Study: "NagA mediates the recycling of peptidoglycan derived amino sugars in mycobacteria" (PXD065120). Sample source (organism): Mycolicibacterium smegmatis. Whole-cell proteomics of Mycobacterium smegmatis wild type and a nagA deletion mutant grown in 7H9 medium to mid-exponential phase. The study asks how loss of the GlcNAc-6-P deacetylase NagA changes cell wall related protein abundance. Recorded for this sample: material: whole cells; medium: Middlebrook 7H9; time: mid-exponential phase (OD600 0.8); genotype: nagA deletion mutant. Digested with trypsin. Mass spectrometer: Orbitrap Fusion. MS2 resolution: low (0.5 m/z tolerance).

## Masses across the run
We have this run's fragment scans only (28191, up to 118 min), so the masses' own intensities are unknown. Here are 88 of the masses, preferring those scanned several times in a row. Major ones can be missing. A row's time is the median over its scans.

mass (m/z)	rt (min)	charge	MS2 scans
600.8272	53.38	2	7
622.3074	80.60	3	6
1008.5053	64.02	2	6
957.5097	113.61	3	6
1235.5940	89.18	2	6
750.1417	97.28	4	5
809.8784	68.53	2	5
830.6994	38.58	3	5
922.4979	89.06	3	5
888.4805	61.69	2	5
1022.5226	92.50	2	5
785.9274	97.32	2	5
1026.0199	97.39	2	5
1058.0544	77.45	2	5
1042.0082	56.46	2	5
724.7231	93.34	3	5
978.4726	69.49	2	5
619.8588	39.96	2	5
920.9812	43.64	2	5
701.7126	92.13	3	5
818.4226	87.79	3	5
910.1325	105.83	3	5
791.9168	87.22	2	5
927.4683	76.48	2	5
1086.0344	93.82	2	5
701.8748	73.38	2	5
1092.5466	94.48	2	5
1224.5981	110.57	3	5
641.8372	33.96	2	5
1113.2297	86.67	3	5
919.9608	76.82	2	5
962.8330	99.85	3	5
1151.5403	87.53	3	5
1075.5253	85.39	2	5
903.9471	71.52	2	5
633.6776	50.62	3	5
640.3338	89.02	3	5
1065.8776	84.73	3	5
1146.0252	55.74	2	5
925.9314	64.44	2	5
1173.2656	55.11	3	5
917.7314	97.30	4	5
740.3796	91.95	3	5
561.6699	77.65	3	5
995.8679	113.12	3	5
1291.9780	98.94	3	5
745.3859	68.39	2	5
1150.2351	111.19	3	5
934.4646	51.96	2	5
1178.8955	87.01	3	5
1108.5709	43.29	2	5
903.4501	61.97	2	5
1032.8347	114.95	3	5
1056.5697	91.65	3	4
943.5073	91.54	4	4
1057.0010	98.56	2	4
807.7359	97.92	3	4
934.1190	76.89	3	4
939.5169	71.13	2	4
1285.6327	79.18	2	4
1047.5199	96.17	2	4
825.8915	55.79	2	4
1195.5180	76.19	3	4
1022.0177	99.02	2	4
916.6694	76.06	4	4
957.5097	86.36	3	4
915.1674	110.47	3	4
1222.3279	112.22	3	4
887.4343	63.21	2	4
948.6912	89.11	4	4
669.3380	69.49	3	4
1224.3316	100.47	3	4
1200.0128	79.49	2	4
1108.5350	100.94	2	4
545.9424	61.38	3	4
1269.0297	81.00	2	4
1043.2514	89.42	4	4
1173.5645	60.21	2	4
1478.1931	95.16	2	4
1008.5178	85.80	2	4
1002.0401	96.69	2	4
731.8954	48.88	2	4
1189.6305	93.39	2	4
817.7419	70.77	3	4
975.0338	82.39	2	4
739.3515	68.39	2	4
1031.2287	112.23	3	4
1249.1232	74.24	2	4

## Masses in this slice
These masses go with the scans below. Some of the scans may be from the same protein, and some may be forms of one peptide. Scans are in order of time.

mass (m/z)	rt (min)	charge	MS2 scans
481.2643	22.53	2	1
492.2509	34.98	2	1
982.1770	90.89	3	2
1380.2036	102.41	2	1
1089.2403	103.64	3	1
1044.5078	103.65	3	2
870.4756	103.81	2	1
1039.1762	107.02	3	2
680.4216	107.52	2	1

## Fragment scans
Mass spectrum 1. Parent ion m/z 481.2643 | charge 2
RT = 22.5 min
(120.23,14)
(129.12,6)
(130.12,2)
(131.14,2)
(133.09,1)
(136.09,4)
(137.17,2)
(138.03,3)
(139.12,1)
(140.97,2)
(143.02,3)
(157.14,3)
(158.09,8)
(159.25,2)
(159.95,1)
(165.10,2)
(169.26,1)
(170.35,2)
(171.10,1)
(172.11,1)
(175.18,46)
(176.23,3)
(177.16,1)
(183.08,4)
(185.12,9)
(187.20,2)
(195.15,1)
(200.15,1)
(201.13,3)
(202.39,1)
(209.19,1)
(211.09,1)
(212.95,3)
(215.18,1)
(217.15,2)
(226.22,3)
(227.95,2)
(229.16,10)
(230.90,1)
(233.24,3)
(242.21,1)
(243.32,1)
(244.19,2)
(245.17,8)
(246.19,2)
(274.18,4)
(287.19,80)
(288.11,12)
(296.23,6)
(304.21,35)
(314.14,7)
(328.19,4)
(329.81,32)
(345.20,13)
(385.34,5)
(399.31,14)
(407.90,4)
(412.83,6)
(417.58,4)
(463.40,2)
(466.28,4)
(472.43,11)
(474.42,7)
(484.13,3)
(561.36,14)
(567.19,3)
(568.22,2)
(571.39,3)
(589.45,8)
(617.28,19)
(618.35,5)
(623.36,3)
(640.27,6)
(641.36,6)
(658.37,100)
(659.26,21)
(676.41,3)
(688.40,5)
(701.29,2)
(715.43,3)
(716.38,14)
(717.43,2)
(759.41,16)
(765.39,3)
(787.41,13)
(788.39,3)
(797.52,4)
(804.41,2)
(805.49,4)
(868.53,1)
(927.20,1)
Interpreted peaks: 175.18 y1 +R, 345.20 y3 +VA, 474.42 y4 +E, 561.36 y5 +S, 658.37 y6 +P, 329.81 y6²⁺, 304.21 b2 +FR, 617.28 b5 +PSE, 716.38 b6 +V, 787.41 b7 +A, 157.14 y1-H2O, 158.09 y1-NH3, 229.16 y2-NH3, 328.19 y3-NH3, 640.27 y6-H2O, 641.36 y6-NH3, 797.52 y7-NH3, 287.19 b2-NH3, 688.40 a6, 759.41 a7, 472.43 p-H2O²⁺, 618.35 b5 iso1, 659.26 y6 iso1, 717.43 b6 iso1, 788.39 b7 iso1
Interpretation: FRPSEVAR
ID confidence: firm
Close rivals: nothing close
From: Amino acid-binding ACT (MSMEI_2303, I7FJ13)

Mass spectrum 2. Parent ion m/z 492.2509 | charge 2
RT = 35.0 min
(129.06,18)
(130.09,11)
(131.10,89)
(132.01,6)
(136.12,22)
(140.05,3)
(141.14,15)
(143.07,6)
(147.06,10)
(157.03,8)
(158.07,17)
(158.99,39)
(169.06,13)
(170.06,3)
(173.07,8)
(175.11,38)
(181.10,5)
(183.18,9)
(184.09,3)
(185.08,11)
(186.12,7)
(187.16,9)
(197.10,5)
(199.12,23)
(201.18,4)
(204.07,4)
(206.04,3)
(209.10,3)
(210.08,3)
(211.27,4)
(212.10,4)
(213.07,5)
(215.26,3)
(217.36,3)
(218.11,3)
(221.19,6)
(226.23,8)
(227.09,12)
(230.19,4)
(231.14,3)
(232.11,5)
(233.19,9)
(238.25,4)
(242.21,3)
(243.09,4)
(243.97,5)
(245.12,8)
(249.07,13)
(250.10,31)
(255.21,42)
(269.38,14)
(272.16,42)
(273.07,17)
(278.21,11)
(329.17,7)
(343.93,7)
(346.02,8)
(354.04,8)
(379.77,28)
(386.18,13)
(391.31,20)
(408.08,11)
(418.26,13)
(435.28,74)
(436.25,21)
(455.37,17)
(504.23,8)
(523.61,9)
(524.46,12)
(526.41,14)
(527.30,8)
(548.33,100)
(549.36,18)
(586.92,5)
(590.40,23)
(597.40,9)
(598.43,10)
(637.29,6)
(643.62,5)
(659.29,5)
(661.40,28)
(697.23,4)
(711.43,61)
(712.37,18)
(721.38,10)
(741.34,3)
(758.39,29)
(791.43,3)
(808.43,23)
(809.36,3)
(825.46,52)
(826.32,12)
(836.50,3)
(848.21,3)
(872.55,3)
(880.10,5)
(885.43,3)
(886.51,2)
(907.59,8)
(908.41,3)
Interpreted peaks: 175.11 y1 +R, 272.16 y2 +P, 435.28 y3 +Y, 548.33 y4 +L, 711.43 y5 +Y, 825.46 y6 +N, 158.99 b2 +SA, 808.43 y6-NH3, 141.14 b2-H2O, 791.43 b7-H2O, 131.10 a2, 245.12 a3, 255.21 b3-H2O or y2-NH3, 418.26 y3-NH3 or b4-H2O, 136.12 Y immonium, 826.32 y6 iso1
Interpretation: SANYLYPR
ID confidence: firm
Close rivals: nothing close
From: 2-keto-4-pentenoate hydratase (MSMEG_5940, A0R4S8)

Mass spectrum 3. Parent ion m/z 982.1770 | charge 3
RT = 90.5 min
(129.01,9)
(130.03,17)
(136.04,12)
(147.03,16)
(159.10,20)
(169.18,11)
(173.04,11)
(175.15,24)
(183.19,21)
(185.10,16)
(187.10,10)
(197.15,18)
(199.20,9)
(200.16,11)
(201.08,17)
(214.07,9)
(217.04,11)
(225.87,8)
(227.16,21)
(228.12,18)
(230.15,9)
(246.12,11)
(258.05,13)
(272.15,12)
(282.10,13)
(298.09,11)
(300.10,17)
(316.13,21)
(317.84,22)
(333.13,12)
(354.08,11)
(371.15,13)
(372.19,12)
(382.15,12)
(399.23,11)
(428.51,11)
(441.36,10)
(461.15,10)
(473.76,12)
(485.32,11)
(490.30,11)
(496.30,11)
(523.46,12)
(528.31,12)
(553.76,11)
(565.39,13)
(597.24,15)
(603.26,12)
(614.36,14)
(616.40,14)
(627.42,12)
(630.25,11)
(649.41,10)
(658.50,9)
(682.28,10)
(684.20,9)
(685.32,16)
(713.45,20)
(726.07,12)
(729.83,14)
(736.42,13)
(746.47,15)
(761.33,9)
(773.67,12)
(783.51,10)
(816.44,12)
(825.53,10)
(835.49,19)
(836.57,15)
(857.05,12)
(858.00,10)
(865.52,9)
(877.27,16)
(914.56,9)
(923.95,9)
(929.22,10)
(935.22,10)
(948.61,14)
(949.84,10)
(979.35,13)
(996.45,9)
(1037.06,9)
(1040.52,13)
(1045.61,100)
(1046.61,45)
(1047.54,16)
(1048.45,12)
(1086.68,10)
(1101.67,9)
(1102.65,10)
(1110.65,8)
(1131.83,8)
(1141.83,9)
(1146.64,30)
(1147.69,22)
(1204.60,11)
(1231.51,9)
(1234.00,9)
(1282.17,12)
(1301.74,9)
Interpreted peaks: 175.15 y1 +R, 649.41 y5, 736.42 y6 +S, 835.49 y7 +V, 948.61 y8 +I, 1045.61 y9 +P, 1146.64 y10 +T, 485.32 b4, 614.36 b5 +E, 713.45 b6 +V, 1101.67 b10, 1301.74 b12 +EA, 159.10 W immonium, 1046.61 y9 iso1, 1147.69 y10 iso1
Interpretation: GKLWEVTATDEAVQGNVTPIVSNFNVR
ID confidence: firm
Close rivals: nothing close
From: MPT63-like domain-containing protein (MSMEI_5264, I7G7L1)

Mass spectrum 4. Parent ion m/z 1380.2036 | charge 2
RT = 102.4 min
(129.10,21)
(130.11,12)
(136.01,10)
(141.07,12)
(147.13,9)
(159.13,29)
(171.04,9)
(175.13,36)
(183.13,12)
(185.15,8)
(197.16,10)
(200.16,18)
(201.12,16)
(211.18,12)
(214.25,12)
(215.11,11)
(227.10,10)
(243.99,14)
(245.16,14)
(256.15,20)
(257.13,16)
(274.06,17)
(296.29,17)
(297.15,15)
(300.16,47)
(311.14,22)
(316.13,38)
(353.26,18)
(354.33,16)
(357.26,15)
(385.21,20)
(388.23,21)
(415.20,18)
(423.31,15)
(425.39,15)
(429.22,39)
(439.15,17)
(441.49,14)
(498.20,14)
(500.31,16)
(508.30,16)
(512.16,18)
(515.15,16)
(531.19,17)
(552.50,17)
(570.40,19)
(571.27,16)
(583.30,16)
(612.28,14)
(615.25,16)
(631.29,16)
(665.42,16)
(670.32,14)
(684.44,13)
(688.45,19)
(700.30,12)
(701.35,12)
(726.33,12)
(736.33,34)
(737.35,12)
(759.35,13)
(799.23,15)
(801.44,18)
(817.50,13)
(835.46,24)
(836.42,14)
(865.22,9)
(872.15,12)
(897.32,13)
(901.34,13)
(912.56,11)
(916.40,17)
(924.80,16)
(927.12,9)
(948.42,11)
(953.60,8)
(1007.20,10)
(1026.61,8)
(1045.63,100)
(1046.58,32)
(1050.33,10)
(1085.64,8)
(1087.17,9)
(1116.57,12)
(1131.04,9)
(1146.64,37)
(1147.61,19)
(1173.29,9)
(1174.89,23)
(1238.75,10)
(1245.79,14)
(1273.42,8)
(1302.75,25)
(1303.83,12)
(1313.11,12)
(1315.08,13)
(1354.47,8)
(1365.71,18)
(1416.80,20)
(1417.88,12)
Relative to scan 3, the neutral mass is about 185.12 Da lighter. The peaks in common include scan 3's y1, y6, y7, y8, y9 and y10. Shifted by that mass: that scan's b4 to 300.16 (b2 here), b5 to 429.22 (b3 here), b10 to 916.40 (b8 here), b12 to 1116.57 (b10 here).
Interpreted peaks: 175.13 y1 +R, 274.06 y2 +V, 388.23 y3 +N, 736.33 y6 +SNF, 835.46 y7 +V, 948.42 y8 +I, 1045.63 y9 +P, 1146.64 y10 +T, 1245.79 y11 +V, 1416.80 y13 +GN, 300.16 b2 +LW, 429.22 b3 +E, 700.30 b6 +VTA, 801.44 b7 +T, 916.40 b8 +D, 1116.57 b10 +EA, 256.15 y2-H2O, 631.29 y5-H2O, 500.31 a4, 159.13 W immonium, 737.35 y6 iso1, 836.42 y7 iso1, 1046.58 y9 iso1, 1147.61 y10 iso1, 1417.88 y13 iso1
Interpretation: LWEVTATDEAVQGNVTPIVSNFNVR
ID confidence: firm
Close rivals: nothing close
From: MPT63-like domain-containing protein (MSMEI_5264, I7G7L1)

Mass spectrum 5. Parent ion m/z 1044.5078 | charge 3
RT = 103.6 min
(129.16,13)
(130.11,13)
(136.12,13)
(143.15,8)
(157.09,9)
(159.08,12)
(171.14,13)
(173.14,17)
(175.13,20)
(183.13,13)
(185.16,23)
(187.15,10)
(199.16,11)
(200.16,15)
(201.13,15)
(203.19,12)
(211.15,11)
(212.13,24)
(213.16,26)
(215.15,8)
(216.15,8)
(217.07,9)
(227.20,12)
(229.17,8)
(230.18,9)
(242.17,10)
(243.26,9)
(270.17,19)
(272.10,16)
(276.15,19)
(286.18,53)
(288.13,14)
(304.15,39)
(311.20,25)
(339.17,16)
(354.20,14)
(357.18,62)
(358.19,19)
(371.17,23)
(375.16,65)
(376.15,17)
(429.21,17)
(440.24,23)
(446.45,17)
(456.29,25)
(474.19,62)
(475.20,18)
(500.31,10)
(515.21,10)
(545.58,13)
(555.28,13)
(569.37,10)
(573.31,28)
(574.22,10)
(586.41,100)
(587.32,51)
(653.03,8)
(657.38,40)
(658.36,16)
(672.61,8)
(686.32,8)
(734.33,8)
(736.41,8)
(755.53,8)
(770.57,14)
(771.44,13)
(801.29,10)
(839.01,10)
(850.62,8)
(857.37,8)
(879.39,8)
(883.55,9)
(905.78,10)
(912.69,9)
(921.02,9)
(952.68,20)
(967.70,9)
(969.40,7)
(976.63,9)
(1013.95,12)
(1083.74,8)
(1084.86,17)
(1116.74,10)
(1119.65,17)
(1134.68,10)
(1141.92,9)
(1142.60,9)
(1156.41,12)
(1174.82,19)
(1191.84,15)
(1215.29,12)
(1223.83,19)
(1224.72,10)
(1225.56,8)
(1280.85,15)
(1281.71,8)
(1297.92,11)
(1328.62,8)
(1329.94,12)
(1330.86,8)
Interpreted peaks: 276.15 y2 +EK, 586.41 y5 +PNV, 657.38 y6 +A, 883.55 y8 +LL, 1083.74 y10 +AE, 879.39 y15²⁺, 1116.74 y19²⁺, 1223.83 y21²⁺ +VD, 1329.94 y23²⁺ +VI, 304.15 b3 +SDT, 474.19 b5 +AV, 573.31 b6 +V, 686.32 b7 +I, 967.70 b17²⁺, 129.16 y1-H2O, 286.18 b3-H2O, 555.28 b6-H2O, 1142.60 b11-H2O, 175.13 a2, 357.18 b4-H2O or y3-H2O, 375.16 b4 or y3, 136.12 Y immonium, 475.20 b5 iso1, 574.22 b6 iso1, 587.32 y5 iso1, 658.36 y6 iso1
Interpretation: SDTAVVIVDM(+15.99)LNTYEHEDAELLAPNVEK
ID confidence: good
Close rivals: SDTAVVIVDM(+15.99)LNTYEHEDAELLAPVNEK (speculative)
Two adjacent residues could be the other way round.
From: Isochorismatase hydrolase (MSMEI_4501, I7FHV7)

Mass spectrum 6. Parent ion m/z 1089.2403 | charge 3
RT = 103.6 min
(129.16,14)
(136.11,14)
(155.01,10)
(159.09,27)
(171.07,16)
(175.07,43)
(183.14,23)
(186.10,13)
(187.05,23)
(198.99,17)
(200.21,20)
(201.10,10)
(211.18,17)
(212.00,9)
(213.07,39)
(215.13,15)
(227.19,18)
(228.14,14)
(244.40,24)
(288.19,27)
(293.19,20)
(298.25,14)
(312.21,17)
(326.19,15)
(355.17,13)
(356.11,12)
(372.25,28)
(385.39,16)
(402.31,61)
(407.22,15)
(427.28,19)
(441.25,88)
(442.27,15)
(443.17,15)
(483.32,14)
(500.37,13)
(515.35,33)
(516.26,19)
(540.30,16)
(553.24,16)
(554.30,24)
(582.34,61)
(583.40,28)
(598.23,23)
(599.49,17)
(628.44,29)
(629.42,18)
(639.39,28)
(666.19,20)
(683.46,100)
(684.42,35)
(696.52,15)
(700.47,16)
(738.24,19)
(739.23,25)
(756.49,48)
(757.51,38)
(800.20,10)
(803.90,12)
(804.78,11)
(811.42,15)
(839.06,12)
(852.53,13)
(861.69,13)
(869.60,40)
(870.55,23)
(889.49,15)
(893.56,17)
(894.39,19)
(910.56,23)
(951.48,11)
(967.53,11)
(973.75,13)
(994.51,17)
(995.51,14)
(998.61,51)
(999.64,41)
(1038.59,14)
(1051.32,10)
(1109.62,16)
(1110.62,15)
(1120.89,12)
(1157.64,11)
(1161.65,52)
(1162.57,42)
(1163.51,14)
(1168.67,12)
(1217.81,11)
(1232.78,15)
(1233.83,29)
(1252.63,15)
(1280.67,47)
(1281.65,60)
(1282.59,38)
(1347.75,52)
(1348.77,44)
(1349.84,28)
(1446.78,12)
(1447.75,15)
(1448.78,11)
Interpreted peaks: 175.07 y1 +R, 288.19 y2 +I, 402.31 y3 +N, 515.35 y4 +I, 628.44 y5 +L, 756.49 y6 +Q, 869.60 y7 +I, 998.61 y8 +E, 1161.65 y9 +Y, 1232.78 y10 +A, 1347.75 y11 +D, 1446.78 y12 +V, 1447.75 y26²⁺, 372.25 b3 +SRQ, 582.34 b5 +PI, 683.46 b6 +T, 893.56 b8 +PL, 994.51 b9 +T, 1109.62 b10 +D, 1280.67 b12 +GN, 803.90 b15²⁺ +PDI, 910.56 b17²⁺ +DV, 355.17 b3-NH3, 441.25 a4, 136.11 Y immonium, 583.40 b5 iso1, 684.42 b6 iso1, 870.55 y7 iso1, 999.64 y8 iso1, 1110.62 b10 iso1, 1162.57 y9 iso1, 1348.77 y11 iso1
Interpretation: SRQPITPLTDGNPDIDVVDAYEIQLINIR
ID confidence: firm
Close rivals: nothing close
From: 2-keto-4-pentenoate hydratase (MSMEG_5940, A0R4S8)

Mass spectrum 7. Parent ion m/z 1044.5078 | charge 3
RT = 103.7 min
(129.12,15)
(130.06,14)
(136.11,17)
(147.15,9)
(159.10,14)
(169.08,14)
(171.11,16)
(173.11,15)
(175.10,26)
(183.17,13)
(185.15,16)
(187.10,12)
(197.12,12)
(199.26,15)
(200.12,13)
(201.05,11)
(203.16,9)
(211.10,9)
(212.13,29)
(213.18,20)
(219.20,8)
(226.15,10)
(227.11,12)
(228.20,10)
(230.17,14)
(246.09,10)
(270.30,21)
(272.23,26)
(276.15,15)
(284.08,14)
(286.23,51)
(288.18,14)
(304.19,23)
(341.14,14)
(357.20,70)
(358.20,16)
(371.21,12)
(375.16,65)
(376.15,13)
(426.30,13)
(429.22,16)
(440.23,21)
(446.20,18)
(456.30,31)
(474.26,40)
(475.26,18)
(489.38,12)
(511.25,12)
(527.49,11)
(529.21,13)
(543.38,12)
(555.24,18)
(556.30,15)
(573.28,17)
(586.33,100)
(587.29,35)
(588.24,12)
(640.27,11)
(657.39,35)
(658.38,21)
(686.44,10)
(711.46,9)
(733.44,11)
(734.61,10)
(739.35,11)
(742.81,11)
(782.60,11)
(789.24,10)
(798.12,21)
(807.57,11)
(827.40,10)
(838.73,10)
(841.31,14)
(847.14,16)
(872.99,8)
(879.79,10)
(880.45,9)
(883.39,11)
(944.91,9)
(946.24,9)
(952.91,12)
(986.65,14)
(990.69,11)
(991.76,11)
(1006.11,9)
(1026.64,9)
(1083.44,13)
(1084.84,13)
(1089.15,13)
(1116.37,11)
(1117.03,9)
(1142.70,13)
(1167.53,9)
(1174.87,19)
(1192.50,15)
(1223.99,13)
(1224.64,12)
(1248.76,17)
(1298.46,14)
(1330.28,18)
Same precursor as scan 5 and at about the same time. Recurring here: that scan's b3, b5, b6, b7, y2, y5 and y6.
Interpreted peaks: 147.15 y1 +K, 276.15 y2 +E, 489.38 y4 +NV, 586.33 y5 +P, 657.39 y6 +A, 986.65 y17²⁺, 203.16 b2 +SD, 304.19 b3 +T, 474.26 b5 +AV, 573.28 b6 +V, 686.44 b7 +I, 129.12 y1-H2O, 456.30 b5-H2O, 555.24 b6-H2O, 175.10 a2, 446.20 a5, 357.20 y3-H2O or b4-H2O, 375.16 b4 or y3, 136.11 Y immonium, 587.29 y5 iso1
Interpretation: SDTAVVIVDM(+15.99)LNTYEHEDAELLAPNVEK
ID confidence: good
Close rivals: SDTAVVIVDM(+15.99)LNTYEHEDAELLAPVNEK (speculative)
Two adjacent residues could be the other way round.
From: Isochorismatase hydrolase (MSMEI_4501, I7FHV7)

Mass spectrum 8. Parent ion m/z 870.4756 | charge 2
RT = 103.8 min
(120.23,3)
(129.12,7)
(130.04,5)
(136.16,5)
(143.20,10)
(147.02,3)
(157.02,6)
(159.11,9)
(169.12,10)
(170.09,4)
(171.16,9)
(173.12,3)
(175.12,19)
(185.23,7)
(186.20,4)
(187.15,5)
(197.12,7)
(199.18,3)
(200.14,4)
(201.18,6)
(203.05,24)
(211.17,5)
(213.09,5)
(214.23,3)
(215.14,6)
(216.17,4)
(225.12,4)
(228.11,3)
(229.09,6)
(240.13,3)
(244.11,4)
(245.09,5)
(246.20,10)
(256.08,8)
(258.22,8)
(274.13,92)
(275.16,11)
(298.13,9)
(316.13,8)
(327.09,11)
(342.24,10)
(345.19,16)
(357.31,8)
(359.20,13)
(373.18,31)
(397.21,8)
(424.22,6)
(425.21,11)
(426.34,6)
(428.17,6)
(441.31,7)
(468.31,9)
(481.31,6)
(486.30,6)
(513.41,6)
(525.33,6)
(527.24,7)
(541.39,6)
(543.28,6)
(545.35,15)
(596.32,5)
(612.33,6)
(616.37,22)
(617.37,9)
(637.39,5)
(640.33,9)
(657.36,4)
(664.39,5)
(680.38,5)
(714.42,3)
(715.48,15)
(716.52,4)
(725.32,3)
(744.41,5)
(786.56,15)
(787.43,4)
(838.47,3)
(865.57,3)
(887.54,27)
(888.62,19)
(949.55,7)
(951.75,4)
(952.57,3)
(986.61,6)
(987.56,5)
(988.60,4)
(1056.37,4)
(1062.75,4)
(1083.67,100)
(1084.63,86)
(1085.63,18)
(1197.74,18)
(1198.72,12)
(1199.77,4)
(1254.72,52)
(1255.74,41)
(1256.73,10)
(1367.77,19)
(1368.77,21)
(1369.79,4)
Interpreted peaks: 246.20 y2 +AR, 359.20 y3 +L, 545.35 y4 +W, 616.37 y5 +A, 715.48 y6 +V, 786.56 y7 +A, 887.54 y8 +T, 986.61 y9 +V, 1083.67 y10 +P, 1197.74 y11 +N, 1254.72 y12 +G, 1367.77 y13 +L, 203.05 b2 +SD, 274.13 b3 +A, 373.18 b4 +V, 486.30 b5 +L, 543.28 b6 +G, 657.36 b7 +N, 228.11 y2-H2O, 229.09 y2-NH3, 342.24 y3-NH3, 527.24 y4-H2O, 256.08 b3-H2O, 468.31 b5-H2O, 525.33 b6-H2O, 640.33 b7-NH3, 345.19 a4, 175.12 y1 or a2, 159.11 W immonium, 617.37 y5 iso1, 716.52 y6 iso1, 787.43 y7 iso1, 888.62 y8 iso1, 1084.63 y10 iso1, 1198.72 y11 iso1, 1255.74 y12 iso1
Interpretation: SDAVLGNPVTAVAWLAR
ID confidence: firm
Close rivals: nothing close
From: 2-keto-4-pentenoate hydratase (MSMEG_5940, A0R4S8)

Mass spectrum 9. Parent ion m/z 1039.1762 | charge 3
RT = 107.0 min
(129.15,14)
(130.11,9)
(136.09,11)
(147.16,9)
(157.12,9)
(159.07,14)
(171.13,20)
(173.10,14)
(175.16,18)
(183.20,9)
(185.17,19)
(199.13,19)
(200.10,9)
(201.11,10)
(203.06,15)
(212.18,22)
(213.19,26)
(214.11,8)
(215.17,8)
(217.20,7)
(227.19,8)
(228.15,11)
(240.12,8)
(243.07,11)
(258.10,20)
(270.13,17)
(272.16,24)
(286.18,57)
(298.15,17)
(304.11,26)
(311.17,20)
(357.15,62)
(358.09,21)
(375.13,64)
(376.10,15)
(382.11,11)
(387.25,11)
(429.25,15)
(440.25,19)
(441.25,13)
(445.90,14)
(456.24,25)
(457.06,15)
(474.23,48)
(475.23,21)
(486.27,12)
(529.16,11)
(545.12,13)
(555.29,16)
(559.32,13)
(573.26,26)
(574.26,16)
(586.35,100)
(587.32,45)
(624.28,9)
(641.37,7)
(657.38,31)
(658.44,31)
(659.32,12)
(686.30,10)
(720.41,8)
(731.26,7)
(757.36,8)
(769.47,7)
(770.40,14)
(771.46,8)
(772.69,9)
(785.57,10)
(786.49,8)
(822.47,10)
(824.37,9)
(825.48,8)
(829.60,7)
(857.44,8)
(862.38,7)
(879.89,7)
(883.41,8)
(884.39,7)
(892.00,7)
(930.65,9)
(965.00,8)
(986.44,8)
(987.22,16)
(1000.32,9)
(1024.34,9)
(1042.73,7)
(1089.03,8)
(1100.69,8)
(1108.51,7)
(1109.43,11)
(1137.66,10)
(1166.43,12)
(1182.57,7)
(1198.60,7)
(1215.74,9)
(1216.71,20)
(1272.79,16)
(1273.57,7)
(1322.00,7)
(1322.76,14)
Relative to scan 5, the neutral mass is about 15.99 Da lighter. Shared peaks include that scan's b3, b5, b6, b7, y5 and y6. Shifted by that mass, divided by the ion's charge: scan 5's y21²⁺ to 1215.74.
Interpreted peaks: 147.16 y1 +K, 586.35 y5, 657.38 y6 +A, 770.40 y7 +L, 1198.60 y11, 986.44 y17²⁺, 1215.74 y21²⁺, 203.06 b2 +SD, 304.11 b3 +T, 474.23 b5 +AV, 573.26 b6 +V, 686.30 b7 +I, 785.57 b8 +V, 258.10 y2-H2O, 286.18 b3-H2O, 357.15 b4-H2O, 456.24 b5-H2O, 555.29 b6-H2O, 175.16 a2, 375.13 b4 or y3, 658.44 y17³⁺ or a7, 883.41 y8 or b9-NH3, 136.09 Y immonium, 358.09 b4-H2O iso1, 475.23 b5 iso1, 587.32 y5 iso1, 771.46 y7 iso1
Interpretation: SDTAVVIVDMLNTYEHEDAELLAPNVEK
ID confidence: fair
Close rivals: SDTAVVIVDMLNTYEHEDAELLAPVNEK (speculative)
Two adjacent residues could be the other way round.
From: Isochorismatase hydrolase (MSMEI_4501, I7FHV7), if the peptide is right

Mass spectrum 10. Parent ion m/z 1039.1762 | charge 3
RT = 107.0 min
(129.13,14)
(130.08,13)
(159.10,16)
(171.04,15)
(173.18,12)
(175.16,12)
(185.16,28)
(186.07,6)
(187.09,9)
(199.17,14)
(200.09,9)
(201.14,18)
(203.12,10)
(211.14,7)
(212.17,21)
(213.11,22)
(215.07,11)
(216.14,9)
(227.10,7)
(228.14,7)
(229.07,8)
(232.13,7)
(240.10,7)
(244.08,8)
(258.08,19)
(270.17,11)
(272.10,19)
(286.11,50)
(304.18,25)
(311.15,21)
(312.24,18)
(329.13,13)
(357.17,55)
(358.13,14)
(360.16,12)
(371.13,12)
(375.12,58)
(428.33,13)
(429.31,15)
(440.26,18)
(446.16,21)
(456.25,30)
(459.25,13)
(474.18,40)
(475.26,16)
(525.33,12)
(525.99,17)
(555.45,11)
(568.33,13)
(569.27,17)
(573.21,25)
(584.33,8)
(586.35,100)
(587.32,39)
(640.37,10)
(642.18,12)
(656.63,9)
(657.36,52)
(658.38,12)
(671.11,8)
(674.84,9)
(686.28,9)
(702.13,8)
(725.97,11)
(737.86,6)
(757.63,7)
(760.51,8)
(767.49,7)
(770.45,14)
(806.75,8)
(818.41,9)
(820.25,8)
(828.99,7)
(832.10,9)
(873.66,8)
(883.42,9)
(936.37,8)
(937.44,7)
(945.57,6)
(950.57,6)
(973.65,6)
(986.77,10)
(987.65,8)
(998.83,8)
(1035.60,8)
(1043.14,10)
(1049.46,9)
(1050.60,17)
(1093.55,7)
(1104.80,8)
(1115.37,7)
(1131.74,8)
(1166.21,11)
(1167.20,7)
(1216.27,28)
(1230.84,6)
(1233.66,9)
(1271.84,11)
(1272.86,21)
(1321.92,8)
Relative to scan 5, the neutral mass is about 15.99 Da lighter. The peaks in common include scan 5's b3, b5, b6, b7, y5, y6 and y8. Moved by the same mass, divided by the ion's charge: that scan's y23²⁺ to 1321.92.
Interpreted peaks: 586.35 y5, 657.36 y6 +A, 329.13 y6²⁺, 770.45 y7 +L, 883.42 y8 +L, 986.77 y17²⁺, 1043.14 y18²⁺ +L, 1166.21 y20²⁺ +DM, 1321.92 y23²⁺ +VIV, 203.12 b2 +SD, 304.18 b3 +T, 474.18 b5 +AV, 573.21 b6 +V, 686.28 b7 +I, 258.08 y2-H2O, 568.33 y5-H2O, 569.27 y5-NH3, 286.11 b3-H2O, 767.49 b8-H2O, 950.57 b17-H2O²⁺, 446.16 a5, 357.17 y3-H2O or b4-H2O, 375.12 b4 or y3, 475.26 b5 iso1, 587.32 y5 iso1, 658.38 y6 iso1
Interpretation: SDTAVVIVDMLNTYEHEDAELLAPNVEK
ID confidence: good
Close rivals: SDTAVVIVDMLNTYEHEDAELLAPVNEK (speculative)
Two adjacent residues could be the other way round.
From: Isochorismatase hydrolase (MSMEI_4501, I7FHV7)

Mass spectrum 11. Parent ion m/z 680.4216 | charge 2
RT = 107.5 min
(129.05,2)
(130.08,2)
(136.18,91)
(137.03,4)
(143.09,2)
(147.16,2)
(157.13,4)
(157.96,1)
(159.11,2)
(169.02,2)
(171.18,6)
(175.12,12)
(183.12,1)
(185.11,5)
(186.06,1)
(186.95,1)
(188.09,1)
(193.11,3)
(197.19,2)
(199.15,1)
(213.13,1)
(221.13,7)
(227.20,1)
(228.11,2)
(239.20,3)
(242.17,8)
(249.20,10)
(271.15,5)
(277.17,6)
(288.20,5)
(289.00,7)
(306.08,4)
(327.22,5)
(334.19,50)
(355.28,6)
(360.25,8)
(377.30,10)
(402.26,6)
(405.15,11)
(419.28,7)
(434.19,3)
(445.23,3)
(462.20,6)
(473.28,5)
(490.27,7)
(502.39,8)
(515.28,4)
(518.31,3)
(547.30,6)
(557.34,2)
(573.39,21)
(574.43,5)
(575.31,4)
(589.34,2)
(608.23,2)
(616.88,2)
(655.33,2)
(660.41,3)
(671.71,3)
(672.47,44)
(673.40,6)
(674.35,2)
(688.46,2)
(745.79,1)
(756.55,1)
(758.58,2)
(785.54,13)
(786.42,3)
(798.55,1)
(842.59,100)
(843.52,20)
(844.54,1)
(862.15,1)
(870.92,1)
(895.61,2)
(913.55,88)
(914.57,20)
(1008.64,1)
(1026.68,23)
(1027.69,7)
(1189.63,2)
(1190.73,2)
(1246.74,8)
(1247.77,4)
Interpreted peaks: 175.12 y1 +R, 288.20 y2 +L, 502.39 y4 +TI, 573.39 y5 +A, 672.47 y6 +V, 785.54 y7 +I, 842.59 y8 +G, 913.55 y9 +A, 1026.68 y10 +L, 1246.74 y12 +GY, 171.18 b2 +LG, 334.19 b3 +Y, 518.31 b5 +LA, 575.31 b6 +G, 688.46 b7 +I, 157.13 y1-H2O, 271.15 y2-NH3, 655.33 y6-NH3, 557.34 b6-H2O, 419.28 a4, 490.27 a5, 547.30 a6, 660.41 a7, 136.18 Y immonium, 574.43 y5 iso1, 673.40 y6 iso1, 786.42 y7 iso1, 843.52 y8 iso1, 914.57 y9 iso1, 1027.69 y10 iso1, 1247.77 y12 iso1
Interpretation: LGYLAGIVATILR
ID confidence: firm
Close rivals: nothing close
From: Amino acid-binding ACT (MSMEI_2303, I7FJ13)

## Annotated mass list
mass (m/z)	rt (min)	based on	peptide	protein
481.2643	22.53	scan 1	FRPSEVAR	Amino acid-binding ACT (I7FJ13)
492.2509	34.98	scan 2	SANYLYPR	2-keto-4-pentenoate hydratase (A0R4S8)
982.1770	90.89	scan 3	GKLWEVTATDEAVQGNVTPIVSNFNVR	MPT63-like domain-containing protein (I7G7L1)
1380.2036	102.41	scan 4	LWEVTATDEAVQGNVTPIVSNFNVR	MPT63-like domain-containing protein (I7G7L1)
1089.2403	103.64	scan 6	SRQPITPLTDGNPDIDVVDAYEIQLINIR	2-keto-4-pentenoate hydratase (A0R4S8)
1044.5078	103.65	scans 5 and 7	SDTAVVIVDM(+15.99)LNTYEHEDAELLAPNVEK	Isochorismatase hydrolase (I7FHV7)
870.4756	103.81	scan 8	SDAVLGNPVTAVAWLAR	2-keto-4-pentenoate hydratase (A0R4S8)
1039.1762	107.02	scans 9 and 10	SDTAVVIVDMLNTYEHEDAELLAPNVEK	Isochorismatase hydrolase (I7FHV7)
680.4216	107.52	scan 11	LGYLAGIVATILR	Amino acid-binding ACT (I7FJ13)

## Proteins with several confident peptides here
- Scans 1 and 11: 2 peptides of Amino acid-binding ACT (MSMEI_2303, I7FJ13). These scans cover residues 199-219 of its 219 residues.
- Scans 2, 6 and 8: 3 peptides of 2-keto-4-pentenoate hydratase (MSMEG_5940, A0R4S8). These scans cover residues 20-48, 97-104 and 198-214 of its 261 residues.
- Scans 3 and 4: 2 peptides of MPT63-like domain-containing protein (MSMEI_5264, I7G7L1). These scans cover residues 75-101 of its 346 residues.